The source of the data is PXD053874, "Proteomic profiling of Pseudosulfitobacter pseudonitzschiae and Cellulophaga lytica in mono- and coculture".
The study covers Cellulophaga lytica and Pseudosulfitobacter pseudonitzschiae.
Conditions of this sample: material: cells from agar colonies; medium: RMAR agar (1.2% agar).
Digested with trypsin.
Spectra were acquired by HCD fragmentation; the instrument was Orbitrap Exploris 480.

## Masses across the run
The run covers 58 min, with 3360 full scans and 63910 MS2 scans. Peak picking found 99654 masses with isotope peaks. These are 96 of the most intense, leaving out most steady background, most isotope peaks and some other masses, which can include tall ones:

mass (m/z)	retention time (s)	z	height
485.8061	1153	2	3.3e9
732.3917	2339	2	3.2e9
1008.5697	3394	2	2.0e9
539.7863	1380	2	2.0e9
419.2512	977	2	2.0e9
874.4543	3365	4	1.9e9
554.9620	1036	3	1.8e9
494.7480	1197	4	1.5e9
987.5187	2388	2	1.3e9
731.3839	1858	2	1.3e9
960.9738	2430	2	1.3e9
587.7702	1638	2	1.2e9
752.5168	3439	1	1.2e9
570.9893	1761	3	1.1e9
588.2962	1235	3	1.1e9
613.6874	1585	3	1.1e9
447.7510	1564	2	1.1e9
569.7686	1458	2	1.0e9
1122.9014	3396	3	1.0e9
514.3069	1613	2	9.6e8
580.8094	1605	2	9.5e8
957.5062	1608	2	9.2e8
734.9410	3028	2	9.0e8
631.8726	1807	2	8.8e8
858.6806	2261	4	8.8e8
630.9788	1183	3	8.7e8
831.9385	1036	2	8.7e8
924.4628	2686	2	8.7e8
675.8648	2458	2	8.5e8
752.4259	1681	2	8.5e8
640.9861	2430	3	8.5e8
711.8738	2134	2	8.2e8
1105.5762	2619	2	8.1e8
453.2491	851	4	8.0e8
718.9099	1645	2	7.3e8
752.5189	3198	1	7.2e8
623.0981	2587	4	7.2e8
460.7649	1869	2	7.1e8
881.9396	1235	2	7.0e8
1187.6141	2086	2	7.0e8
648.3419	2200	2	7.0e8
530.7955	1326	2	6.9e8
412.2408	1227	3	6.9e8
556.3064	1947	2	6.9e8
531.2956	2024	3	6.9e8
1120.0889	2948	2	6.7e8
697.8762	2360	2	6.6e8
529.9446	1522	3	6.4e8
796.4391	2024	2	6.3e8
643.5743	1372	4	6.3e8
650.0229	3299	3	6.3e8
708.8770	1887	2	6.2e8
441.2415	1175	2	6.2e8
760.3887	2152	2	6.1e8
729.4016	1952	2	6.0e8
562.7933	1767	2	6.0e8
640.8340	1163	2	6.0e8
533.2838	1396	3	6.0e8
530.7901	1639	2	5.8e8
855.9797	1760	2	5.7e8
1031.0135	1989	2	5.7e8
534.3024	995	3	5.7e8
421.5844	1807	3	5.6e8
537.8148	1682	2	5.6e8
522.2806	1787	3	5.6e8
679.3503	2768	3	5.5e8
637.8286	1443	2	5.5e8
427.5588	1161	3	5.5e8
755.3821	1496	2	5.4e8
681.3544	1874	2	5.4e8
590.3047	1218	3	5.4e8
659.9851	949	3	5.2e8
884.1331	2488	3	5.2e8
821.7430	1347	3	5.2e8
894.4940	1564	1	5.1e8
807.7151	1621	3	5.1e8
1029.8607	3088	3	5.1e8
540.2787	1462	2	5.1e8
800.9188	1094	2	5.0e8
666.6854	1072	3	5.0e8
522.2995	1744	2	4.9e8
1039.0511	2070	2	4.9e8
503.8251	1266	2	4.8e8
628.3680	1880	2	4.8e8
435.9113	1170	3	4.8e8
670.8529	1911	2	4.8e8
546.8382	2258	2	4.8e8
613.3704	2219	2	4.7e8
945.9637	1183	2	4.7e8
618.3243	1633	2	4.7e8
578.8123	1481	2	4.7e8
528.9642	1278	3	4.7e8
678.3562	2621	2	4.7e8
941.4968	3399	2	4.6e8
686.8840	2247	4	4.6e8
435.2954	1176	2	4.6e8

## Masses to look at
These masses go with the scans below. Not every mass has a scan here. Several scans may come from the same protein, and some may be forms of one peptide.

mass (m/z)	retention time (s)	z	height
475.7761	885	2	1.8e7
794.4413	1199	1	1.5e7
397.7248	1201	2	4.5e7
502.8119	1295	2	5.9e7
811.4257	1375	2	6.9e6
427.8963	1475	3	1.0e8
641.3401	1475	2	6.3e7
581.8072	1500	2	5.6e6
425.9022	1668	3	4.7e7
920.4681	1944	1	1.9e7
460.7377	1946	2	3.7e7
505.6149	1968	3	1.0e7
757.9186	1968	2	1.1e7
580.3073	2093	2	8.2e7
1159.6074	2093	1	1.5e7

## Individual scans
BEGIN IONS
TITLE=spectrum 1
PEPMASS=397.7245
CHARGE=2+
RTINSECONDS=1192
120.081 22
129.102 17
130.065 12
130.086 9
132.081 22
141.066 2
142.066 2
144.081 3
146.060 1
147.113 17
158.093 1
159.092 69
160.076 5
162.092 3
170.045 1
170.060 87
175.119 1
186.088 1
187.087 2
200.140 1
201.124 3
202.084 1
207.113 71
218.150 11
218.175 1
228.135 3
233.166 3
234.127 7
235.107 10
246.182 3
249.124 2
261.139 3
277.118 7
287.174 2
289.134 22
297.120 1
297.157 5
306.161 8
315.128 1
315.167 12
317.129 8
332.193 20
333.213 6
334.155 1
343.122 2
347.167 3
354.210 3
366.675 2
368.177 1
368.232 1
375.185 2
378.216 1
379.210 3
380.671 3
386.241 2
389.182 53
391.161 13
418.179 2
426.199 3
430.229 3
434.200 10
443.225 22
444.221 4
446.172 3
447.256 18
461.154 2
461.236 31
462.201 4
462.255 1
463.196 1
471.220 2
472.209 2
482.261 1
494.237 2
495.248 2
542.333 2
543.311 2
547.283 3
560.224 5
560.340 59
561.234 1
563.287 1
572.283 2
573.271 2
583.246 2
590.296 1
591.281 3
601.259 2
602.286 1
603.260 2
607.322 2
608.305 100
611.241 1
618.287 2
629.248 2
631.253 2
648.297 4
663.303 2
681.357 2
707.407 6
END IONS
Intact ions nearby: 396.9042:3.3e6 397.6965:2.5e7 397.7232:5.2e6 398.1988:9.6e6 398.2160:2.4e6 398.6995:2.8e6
Peptide matches:
1. SFINSVK 0.99
Marked peaks: imm. F (120.081); y1-18 (129.102); y1-17 (130.086); y1 (147.113); a2 (207.113); b2 (235.107); y2 (246.182); internal INS-18 (297.157); internal INS (315.167); y3 (333.213); y6^2+ (354.210); y4-17 (430.229); b4-18 (444.221); y4 (447.256); y5-18 (542.333); y5-17 (543.311); y5 (560.340); y6 (707.407)

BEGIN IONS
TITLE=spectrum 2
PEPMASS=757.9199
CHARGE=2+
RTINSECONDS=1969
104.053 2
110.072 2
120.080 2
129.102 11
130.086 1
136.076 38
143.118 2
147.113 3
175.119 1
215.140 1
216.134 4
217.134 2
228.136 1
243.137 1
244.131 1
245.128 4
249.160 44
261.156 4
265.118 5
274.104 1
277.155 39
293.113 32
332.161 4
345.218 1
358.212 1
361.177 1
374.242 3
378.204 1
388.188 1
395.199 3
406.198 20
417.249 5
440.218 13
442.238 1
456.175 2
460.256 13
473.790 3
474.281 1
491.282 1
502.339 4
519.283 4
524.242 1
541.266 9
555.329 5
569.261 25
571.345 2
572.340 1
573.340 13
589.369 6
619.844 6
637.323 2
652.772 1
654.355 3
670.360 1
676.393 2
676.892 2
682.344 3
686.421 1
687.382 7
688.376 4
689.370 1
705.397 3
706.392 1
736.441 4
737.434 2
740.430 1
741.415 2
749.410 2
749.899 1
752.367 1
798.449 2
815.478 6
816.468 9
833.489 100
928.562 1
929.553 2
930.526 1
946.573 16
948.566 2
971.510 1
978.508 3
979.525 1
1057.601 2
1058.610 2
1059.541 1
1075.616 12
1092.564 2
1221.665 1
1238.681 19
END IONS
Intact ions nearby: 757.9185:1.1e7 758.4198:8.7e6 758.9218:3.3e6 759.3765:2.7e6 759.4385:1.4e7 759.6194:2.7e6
Peptide matches:
1. YLYEIPFSKLNK 0.99
Marked peaks: imm. F (120.080); y1-18 (129.102); y1-17 (130.086); imm. Y (136.076); y1 (147.113); internal SK (216.134); internal PF-28 (217.134); internal LN (228.136); y2-17 (244.131); internal PF (245.128); a2 (249.160); y2 (261.156); internal YE-28 (265.118); b2 (277.155); internal YE (293.113); internal PFS (332.161); internal IPF (358.212); y3 (374.242); internal LYE-18 (388.188); internal LYE (406.198); y7^2+ (417.249); b3 (440.218); internal PFSK (460.256); y8^2+ (473.790); y4 (502.339); internal LYEI (519.283); a4 (541.266); b4 (569.261); y5-17 (572.340); internal PFSKL (573.340); y5 (589.369); y10^2+ (619.844); a5 (654.355); y11^2+ (676.393); y11^2+ M+1 (676.892); b5 (682.344); internal PFSKLN (687.382); y6 (736.441); prec-17^2+ (749.410); y7-18 (815.478); y7-17 (816.468); y7 (833.489); y8-18 (928.562); y8-17 (929.553); y8 (946.573); y9-18 (1057.601); y9-18 M+1 (1058.610); y9 (1075.616); y10-17 (1221.665); y10 (1238.681)

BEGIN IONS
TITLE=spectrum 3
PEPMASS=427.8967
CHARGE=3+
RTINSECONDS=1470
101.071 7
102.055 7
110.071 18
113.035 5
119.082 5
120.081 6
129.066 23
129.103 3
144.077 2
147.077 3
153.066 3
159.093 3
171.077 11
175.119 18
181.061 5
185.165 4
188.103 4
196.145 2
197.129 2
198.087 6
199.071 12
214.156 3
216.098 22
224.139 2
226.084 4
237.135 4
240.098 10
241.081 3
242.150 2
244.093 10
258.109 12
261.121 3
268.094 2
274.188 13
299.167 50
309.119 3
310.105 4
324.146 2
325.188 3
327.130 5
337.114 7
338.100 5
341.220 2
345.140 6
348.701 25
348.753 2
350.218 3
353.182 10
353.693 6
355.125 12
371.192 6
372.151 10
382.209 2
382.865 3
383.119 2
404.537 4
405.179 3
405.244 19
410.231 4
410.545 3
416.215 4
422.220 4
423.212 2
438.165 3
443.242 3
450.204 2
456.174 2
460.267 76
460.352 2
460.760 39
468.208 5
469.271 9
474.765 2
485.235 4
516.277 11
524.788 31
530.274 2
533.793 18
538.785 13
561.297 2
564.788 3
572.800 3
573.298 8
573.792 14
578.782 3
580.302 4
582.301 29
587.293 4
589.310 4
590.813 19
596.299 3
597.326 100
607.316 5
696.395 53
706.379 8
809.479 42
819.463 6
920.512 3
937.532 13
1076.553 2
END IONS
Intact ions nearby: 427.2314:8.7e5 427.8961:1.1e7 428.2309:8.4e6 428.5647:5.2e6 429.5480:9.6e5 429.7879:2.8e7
Peptide matches:
1. TNEQLVHWVR 0.99
Marked peaks: imm. Q (101.071); imm. E (102.055); imm. H (110.071); imm. W (159.093); y1 (175.119); a2 (188.103); b2-18 (198.087); b2-17 (199.071); internal QL-28 (214.156); b2 (216.098); internal NE-18 (226.084); internal VH (237.135); internal EQ-18 (240.098); internal QL (242.150); internal NE (244.093); internal EQ (258.109); y2 (274.188); y4^2+ (299.167); internal HW (324.146); b3-18 (327.130); internal QLV (341.220); b3 (345.140); y5^2+ (348.701); internal LVH (350.218); internal EQL-18 (353.182); internal EQL (371.192); internal NEQ (372.151); y6^2+ (405.244); prec-17^3+ (422.220); internal VHW (423.212); y3-17 (443.242); b4-17 (456.174); y3 (460.267); y7-17^2+ (460.760); y7^2+ (469.271); internal NEQL (485.235); y8-18^2+ (524.788); y8^2+ (533.793); y4-17 (580.302); y9-17^2+ (582.301); y9^2+ (590.813); y4 (597.326); y5 (696.395); y6 (809.479); y7-17 (920.512); y7 (937.532)

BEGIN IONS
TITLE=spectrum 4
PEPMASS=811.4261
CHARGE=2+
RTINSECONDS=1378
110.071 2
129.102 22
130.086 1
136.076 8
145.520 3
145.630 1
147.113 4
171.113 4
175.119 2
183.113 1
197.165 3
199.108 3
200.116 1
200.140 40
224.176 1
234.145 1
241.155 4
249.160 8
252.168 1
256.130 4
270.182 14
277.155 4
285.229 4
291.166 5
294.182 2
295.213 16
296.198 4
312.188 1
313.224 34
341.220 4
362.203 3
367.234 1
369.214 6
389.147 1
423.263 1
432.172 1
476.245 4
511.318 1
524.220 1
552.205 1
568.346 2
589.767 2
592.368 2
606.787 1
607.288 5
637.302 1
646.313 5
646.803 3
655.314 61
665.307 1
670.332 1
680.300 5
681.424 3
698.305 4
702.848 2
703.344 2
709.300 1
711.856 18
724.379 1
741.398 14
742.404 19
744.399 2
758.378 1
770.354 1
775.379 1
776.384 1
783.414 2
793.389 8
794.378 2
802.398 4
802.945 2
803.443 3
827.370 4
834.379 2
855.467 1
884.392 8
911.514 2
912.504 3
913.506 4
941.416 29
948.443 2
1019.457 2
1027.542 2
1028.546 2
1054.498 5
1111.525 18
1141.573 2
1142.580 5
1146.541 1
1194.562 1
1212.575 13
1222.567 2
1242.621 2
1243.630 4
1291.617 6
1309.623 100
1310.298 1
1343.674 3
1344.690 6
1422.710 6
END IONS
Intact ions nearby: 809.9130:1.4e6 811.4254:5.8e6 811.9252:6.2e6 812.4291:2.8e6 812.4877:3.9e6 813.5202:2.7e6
Peptide matches:
1. AKIPTGLGGGYMNAGSK 0.99
Marked peaks: y1-18 (129.102); y1-17 (130.086); imm. Y (136.076); y1 (147.113); internal GL (171.113); b2-17 (183.113); internal PT (199.108); b2 (200.140); y2 (234.145); internal PTG (256.130); a3 (285.229); y3 (291.166); b3-18 (295.213); b3-17 (296.198); b3 (313.224); y4 (362.203); internal IPTG (369.214); y5 (476.245); b6 (568.346); y13^2+ (606.787); y6 (607.288); y14-18^2+ (646.313); y14-17^2+ (646.803); y14^2+ (655.314); b7 (681.424); y15-18^2+ (702.848); y15-17^2+ (703.344); y15^2+ (711.856); y7 (770.354); y8 (827.370); y9 (884.392); y10 (941.416); y11 (1054.498); y12 (1111.525); y13-18 (1194.562); y13 (1212.575); b13-18 (1242.621); y14-18 (1291.617); y14 (1309.623); y15 (1422.710)

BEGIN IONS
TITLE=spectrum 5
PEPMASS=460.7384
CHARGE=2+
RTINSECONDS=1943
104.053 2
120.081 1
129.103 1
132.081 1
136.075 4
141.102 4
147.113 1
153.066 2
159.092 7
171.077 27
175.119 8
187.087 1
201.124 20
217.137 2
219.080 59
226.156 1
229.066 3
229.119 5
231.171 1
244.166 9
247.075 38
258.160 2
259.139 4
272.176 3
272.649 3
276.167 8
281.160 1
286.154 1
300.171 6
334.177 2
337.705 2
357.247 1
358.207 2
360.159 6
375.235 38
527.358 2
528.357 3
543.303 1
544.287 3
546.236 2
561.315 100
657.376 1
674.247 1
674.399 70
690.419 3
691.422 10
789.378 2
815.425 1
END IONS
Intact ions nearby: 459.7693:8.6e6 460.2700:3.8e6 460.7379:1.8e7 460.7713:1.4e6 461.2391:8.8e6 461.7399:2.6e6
Peptide matches:
1. DMLWVTR 0.99
Marked peaks: imm. M (104.053); imm. W (159.092); y1 (175.119); internal VT (201.124); a2 (219.080); b2-18 (229.066); b2 (247.075); internal WV-28 (258.160); y2-17 (259.139); internal LW-28 (272.176); y4-17^2+ (272.649); y2 (276.167); y4^2+ (281.160); internal WV (286.154); internal LW (300.171); y5^2+ (337.705); y3-17 (358.207); b3 (360.159); y3 (375.235); y4-18 (543.303); y4-17 (544.287); b4 (546.236); y4 (561.315); y5-17 (657.376); y5 (674.399)

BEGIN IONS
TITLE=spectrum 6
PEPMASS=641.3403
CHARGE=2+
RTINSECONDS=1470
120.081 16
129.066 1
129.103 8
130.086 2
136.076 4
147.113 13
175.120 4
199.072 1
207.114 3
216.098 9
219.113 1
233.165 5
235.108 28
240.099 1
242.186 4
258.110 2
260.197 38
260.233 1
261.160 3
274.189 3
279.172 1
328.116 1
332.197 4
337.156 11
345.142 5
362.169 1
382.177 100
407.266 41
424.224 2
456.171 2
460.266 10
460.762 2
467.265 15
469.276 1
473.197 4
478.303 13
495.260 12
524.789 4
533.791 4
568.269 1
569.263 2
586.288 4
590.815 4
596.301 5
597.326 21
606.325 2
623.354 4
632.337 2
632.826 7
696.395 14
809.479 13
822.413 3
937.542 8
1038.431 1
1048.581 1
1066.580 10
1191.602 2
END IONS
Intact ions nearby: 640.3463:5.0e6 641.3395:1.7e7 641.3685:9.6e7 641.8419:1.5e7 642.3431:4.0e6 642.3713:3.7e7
Same neutral mass as scan 3, in a different charge state and at about the same time. Shared peaks include scan 3's y3, y4, y5, y6, y7, y7^2+, y8^2+ and y9^2+.
Peptide matches:
1. TNEQLVHWVR 0.99
Marked peaks: y1 (175.120); b2-17 (199.072); b2 (216.098); y2 (274.189); b3-17 (328.116); b3 (345.142); b4-17 (456.171); y3 (460.266); y7-17^2+ (460.762); y7^2+ (469.276); b4 (473.197); y8-18^2+ (524.789); y8^2+ (533.791); b5-18 (568.269); b5-17 (569.263); b5 (586.288); y9^2+ (590.815); y4 (597.326); prec-18^2+ (632.337); prec-17^2+ (632.826); y5 (696.395); y6 (809.479); b7 (822.413); y7 (937.542); y8-18 (1048.581); y8 (1066.580)

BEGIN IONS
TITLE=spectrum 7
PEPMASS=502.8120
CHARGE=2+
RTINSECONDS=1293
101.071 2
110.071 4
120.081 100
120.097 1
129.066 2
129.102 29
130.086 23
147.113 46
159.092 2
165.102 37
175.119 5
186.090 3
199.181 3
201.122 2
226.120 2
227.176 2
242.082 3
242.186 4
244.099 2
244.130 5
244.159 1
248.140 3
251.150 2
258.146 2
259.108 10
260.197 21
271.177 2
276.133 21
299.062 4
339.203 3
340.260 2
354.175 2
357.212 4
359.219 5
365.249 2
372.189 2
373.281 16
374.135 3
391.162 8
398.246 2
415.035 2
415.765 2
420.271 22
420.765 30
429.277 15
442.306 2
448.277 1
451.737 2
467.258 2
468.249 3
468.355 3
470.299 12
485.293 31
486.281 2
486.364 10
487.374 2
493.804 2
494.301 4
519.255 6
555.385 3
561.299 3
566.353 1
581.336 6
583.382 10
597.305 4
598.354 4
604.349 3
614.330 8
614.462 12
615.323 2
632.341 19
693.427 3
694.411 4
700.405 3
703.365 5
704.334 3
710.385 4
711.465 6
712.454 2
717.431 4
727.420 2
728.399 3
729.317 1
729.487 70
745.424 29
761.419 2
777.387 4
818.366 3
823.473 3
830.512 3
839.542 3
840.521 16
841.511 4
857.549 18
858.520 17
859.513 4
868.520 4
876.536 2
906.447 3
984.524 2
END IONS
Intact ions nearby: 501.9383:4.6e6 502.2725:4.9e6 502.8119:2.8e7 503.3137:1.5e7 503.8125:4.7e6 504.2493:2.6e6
Peptide matches:
1. FQDKILLK 0.99
Marked peaks: imm. Q (101.071); imm. F (120.081); y1-18 (129.102); y1-17 (130.086); y1 (147.113); internal IL-28 (199.181); internal IL (227.176); y2-18 (242.186); internal DK (244.130); a2 (248.140); b2-17 (259.108); y2 (260.197); b2 (276.133); internal ILL (340.260); internal DKI (357.212); y6^2+ (365.249); internal QDK (372.189); y3 (373.281); b3-17 (374.135); b3 (391.162); y7-18^2+ (420.271); y7-17^2+ (420.765); y7^2+ (429.277); y4-18 (468.355); internal DKIL (470.299); y4 (486.364); prec-18^2+ (493.804); prec-17^2+ (494.301); b4 (519.255); a5 (604.349); b5-18 (614.330); y5 (614.462); b5 (632.341); y6-17 (712.454); a6 (717.431); b6-18 (727.420); b6-17 (728.399); y6 (729.487); b6 (745.424); y7-18 (839.542); y7-17 (840.521); y7 (857.549)

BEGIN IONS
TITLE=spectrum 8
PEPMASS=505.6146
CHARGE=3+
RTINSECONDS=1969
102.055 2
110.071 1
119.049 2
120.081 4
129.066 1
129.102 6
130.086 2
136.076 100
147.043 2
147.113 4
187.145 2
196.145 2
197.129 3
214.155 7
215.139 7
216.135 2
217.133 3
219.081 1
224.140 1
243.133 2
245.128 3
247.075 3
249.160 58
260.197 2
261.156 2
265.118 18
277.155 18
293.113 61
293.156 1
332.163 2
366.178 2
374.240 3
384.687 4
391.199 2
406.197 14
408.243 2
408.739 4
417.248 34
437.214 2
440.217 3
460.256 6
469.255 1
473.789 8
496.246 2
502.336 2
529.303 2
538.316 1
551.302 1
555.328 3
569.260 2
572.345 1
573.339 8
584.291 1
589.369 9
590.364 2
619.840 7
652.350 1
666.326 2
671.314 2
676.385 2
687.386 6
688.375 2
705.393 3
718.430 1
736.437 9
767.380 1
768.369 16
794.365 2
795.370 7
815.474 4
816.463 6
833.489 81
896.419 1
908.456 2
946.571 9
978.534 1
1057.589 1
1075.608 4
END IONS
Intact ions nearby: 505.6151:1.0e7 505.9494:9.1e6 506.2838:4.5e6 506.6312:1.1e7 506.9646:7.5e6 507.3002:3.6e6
Same neutral mass as scan 2, at another charge and at about the same time. Recurring here: that scan's y6, y7, y7^2+, y8, y8^2+, y9, y10^2+ and y11^2+.
Peptide matches:
1. YLYEIPFSKLNK 0.99
Marked peaks: imm. E (102.055); imm. F (120.081); y1-18 (129.102); y1-17 (130.086); imm. Y (136.076); y1 (147.113); internal EI-28 (215.139); internal SK (216.135); internal PF-28 (217.133); internal EI (243.133); internal PF (245.128); a2 (249.160); y2 (261.156); internal YE-28 (265.118); b2 (277.155); internal YE (293.113); internal PFS (332.163); y3 (374.240); internal LYE (406.197); y7-18^2+ (408.243); y7-17^2+ (408.739); y7^2+ (417.248); b3 (440.217); internal PFSK (460.256); y8^2+ (473.789); y4 (502.336); y9-18^2+ (529.303); y9^2+ (538.316); b4 (569.260); y5-17 (572.345); internal PFSKL (573.339); y5 (589.369); y10^2+ (619.840); y11^2+ (676.385); internal PFSKLN (687.386); y6-18 (718.430); y6 (736.437); y7-18 (815.474); y7-17 (816.463); y7 (833.489); b7-18 (908.456); y8 (946.571); y9 (1075.608)

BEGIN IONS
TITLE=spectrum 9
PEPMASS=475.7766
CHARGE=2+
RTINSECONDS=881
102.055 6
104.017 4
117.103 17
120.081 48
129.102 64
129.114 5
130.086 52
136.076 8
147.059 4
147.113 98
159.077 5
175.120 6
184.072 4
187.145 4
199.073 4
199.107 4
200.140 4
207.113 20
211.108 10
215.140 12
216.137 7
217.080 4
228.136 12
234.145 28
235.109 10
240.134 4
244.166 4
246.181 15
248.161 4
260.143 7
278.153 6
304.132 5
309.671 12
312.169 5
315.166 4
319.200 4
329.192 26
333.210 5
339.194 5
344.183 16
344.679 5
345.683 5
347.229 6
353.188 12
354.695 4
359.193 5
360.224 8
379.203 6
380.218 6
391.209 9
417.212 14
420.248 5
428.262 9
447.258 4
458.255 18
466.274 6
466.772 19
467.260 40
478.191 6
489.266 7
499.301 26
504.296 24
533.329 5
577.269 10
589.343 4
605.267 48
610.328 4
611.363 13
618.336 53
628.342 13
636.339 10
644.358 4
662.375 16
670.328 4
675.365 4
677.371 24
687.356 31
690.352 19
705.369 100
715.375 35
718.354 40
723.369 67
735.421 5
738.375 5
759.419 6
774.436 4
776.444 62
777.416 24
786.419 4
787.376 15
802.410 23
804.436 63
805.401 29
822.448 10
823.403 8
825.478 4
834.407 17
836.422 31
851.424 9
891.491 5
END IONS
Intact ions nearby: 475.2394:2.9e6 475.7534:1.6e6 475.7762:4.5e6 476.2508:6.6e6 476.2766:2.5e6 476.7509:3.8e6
Against scan 1, this peptide measures about 156.10 Da heavier. The peaks in common include that scan's y1, y2, y3 and y4. Moved by the same mass: scan 1's b2 to 391.209 (b3 here).
Peptide matches:
1. RSFINSVK 0.99
Marked peaks: imm. F (120.081); y1-18 (129.102); a1 (129.114); y1-17 (130.086); y1 (147.113); internal IN-28 (200.140); internal SF-28 (207.113); internal IN (228.136); internal SF (235.109); y2 (246.181); b5^2+ (309.671); internal INS (315.166); y3 (333.210); b6-18^2+ (344.183); b6^2+ (353.188); b3 (391.209); y4 (447.258); prec-18^2+ (466.772); prec-17^2+ (467.260); b4 (504.296); b5 (618.336); a6 (677.371); b6-18 (687.356); b6 (705.369); a7 (776.444); y7-17 (777.416); b7-18 (786.419); b7 (804.436)

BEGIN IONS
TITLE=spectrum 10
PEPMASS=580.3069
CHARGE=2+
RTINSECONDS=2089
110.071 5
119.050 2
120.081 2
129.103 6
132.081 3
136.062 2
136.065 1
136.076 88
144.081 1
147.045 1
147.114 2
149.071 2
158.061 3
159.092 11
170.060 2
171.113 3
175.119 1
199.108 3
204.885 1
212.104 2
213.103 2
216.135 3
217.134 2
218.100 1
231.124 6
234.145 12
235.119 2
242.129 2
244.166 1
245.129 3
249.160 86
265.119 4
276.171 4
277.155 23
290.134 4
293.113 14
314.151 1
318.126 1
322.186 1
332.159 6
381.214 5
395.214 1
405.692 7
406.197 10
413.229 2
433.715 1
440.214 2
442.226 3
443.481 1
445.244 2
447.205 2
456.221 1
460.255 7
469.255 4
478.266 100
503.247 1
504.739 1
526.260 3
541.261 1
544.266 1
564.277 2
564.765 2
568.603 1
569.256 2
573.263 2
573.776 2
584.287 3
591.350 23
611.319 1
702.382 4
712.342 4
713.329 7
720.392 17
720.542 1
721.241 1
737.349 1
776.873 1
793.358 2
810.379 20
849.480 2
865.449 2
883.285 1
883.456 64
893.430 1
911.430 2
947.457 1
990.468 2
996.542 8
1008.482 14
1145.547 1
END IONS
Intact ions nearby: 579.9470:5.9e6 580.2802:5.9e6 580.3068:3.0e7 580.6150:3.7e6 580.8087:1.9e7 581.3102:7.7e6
Compared with scan 8, this peptide measures about 355.22 Da lighter. Recurring here: that scan's b2, b3, b4 and y1. Shifted by that mass: that scan's y5 to 234.145 (y2 here), y6 to 381.214 (y3 here), y7 to 478.266 (y4 here), y8 to 591.350 (y5 here), y9 to 720.392 (y6 here).
Peptide matches:
1. YLYEIPFSK 0.99
Marked peaks: imm. F (120.081); y1-18 (129.103); imm. Y (136.076); y1 (147.114); y2-18 (216.135); internal PF-28 (217.134); y4-17^2+ (231.124); y2 (234.145); internal PF (245.129); a2 (249.160); internal YE-28 (265.119); b2 (277.155); internal YE (293.113); internal PFS-18 (314.151); internal PFS (332.159); y3 (381.214); internal LYE (406.197); y7-17^2+ (433.715); b3 (440.214); y7^2+ (442.226); internal IPFS (445.244); y4-18 (460.255); y4 (478.266); internal YEIP (503.247); b4 (569.256); y5 (591.350); y6-18 (702.382); y6 (720.392); y7-18 (865.449); y7 (883.456); y8 (996.542)
Likely also present: WMFKHPTPEDFFR (3+, m/z 579.95): y1 (175.119); b2 (318.126); y2 (322.186); y3 (469.255); y4 (584.287); y5 (713.329); y6 (810.379); y7 (911.430); y8 (1008.482)

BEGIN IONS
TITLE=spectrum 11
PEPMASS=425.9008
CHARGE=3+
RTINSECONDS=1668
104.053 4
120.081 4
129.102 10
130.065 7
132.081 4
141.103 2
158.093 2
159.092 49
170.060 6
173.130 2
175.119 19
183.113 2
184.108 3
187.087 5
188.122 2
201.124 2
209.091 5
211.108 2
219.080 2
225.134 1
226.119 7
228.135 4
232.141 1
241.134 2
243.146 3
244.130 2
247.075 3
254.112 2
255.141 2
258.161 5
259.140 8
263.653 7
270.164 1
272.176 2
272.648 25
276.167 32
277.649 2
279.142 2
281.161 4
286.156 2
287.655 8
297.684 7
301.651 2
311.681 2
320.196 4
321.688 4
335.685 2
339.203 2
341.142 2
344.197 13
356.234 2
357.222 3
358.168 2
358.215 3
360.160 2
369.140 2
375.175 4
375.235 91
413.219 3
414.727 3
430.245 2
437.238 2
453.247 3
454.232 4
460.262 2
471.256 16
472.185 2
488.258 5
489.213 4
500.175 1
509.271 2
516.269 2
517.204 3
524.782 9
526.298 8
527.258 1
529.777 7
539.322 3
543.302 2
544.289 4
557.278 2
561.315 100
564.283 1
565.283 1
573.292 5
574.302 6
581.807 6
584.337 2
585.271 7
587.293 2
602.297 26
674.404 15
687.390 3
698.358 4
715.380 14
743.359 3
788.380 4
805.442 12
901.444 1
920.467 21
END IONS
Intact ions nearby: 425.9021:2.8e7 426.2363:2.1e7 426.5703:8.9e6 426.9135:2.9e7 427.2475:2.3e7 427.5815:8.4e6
Compared with scan 5, this peptide measures about 355.22 Da heavier. The peaks in common include that scan's y1, y2, y3, y4, y4^2+ and y5. Shifted by that mass: that scan's b2 to 602.297 (b5 here), b3 to 715.380 (b6 here).
Peptide matches:
1. LNKDMLWVTR 0.99
Marked peaks: imm. M (104.053); y1-17 (158.093); imm. W (159.092); internal VT-28 (173.130); y1 (175.119); internal VT-18 (183.113); y3^2+ (188.122); internal VT (201.124); b2-17 (211.108); internal DM-28 (219.080); b2 (228.135); internal NK (243.146); internal KD (244.130); internal DM (247.075); internal WV-28 (258.161); y2-17 (259.140); y4-17^2+ (272.648); y2 (276.167); y4^2+ (281.161); internal WV (286.156); b5^2+ (301.651); b3-17 (339.203); b3 (356.234); y3-18 (357.222); internal DML (360.160); y3 (375.235); b4-18 (453.247); b4-17 (454.232); b4 (471.256); internal KDML (488.258); internal NKDM (489.213); y8-17^2+ (516.269); y8^2+ (524.782); y4-18 (543.302); y4-17 (544.289); y4 (561.315); y9-17^2+ (573.292); a5 (574.302); y9^2+ (581.807); b5-17 (585.271); b5 (602.297); y5 (674.404); a6 (687.390); b6-17 (698.358); b6 (715.380); y6 (805.442); y7 (920.467)

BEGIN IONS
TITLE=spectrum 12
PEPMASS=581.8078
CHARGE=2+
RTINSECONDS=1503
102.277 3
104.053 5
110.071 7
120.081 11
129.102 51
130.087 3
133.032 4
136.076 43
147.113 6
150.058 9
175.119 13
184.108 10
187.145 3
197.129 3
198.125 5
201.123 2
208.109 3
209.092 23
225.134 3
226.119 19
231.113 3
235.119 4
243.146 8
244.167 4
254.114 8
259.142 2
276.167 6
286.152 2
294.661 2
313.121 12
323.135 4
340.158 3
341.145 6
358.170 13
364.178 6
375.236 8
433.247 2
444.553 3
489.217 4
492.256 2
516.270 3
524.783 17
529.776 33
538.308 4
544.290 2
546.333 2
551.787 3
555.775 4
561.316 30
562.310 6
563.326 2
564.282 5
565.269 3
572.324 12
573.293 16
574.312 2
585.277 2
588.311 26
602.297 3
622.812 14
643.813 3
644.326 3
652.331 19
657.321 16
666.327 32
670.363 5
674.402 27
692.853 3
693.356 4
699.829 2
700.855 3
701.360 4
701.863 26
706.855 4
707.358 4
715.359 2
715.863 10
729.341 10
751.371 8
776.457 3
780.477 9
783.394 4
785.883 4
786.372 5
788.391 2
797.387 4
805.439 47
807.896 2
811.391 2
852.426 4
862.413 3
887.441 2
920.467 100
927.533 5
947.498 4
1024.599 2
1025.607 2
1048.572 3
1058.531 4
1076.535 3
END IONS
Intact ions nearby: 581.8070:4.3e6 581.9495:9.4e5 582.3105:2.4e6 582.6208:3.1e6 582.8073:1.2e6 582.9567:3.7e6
Against scan 11, the neutral mass is about 113.08 Da lighter. Recurring here: that scan's y1, y2, y3, y4, y5, y6, y7 and y8^2+. Moved by the same mass: that scan's b4 to 358.170 (b3 here), b5 to 489.217 (b4 here), b6 to 602.297 (b5 here).
Peptide matches:
1. NKDMLWVTR 0.99
Marked peaks: imm. M (104.053); y1 (175.119); b2-18 (225.134); b2-17 (226.119); b2 (243.146); y2-17 (259.142); y2 (276.167); b3-18 (340.158); b3-17 (341.145); b3 (358.170); y3 (375.236); b4 (489.217); y8-17^2+ (516.270); y8^2+ (524.783); y4-17 (544.290); y4 (561.316); prec-17^2+ (573.293); b5-17 (585.277); b5 (602.297); y5 (674.402); y6 (805.439); b7 (887.441); y7 (920.467); y8 (1048.572)

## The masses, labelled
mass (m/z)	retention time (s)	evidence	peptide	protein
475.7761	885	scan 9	RSFINSVK	Zinc-dependent metalloprotease (F0RAS4)
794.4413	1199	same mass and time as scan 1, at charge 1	SFINSVK	Zinc-dependent metalloprotease (F0RAS4)
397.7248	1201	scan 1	SFINSVK	Zinc-dependent metalloprotease (F0RAS4)
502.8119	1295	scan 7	FQDKILLK	Zinc-dependent metalloprotease (F0RAS4)
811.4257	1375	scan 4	AKIPTGLGGGYMNAGSK	Zinc-dependent metalloprotease (F0RAS4)
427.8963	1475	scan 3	TNEQLVHWVR	Zinc-dependent metalloprotease (F0RAS4)
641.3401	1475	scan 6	TNEQLVHWVR	Zinc-dependent metalloprotease (F0RAS4)
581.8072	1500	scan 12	NKDMLWVTR	Zinc-dependent metalloprotease (F0RAS4)
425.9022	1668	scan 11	LNKDMLWVTR	Zinc-dependent metalloprotease (F0RAS4)
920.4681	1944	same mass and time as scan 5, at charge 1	DMLWVTR	Zinc-dependent metalloprotease (F0RAS4)
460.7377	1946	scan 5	DMLWVTR	Zinc-dependent metalloprotease (F0RAS4)
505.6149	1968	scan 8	YLYEIPFSKLNK	Zinc-dependent metalloprotease (F0RAS4)
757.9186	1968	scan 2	YLYEIPFSKLNK	Zinc-dependent metalloprotease (F0RAS4)
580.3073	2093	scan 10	YLYEIPFSK	Zinc-dependent metalloprotease (F0RAS4)
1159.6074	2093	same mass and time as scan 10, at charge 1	YLYEIPFSK	Zinc-dependent metalloprotease (F0RAS4)

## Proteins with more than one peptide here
- Scans 1, 2, 3, 4, 5, 6, 7, 8, 9, 10, 11 and 12: 10 peptides of Zinc-dependent metalloprotease (Celly_1656, F0RAS4). These scans cover residues 73-91, 93-127 and 204-211 of its 818 residues.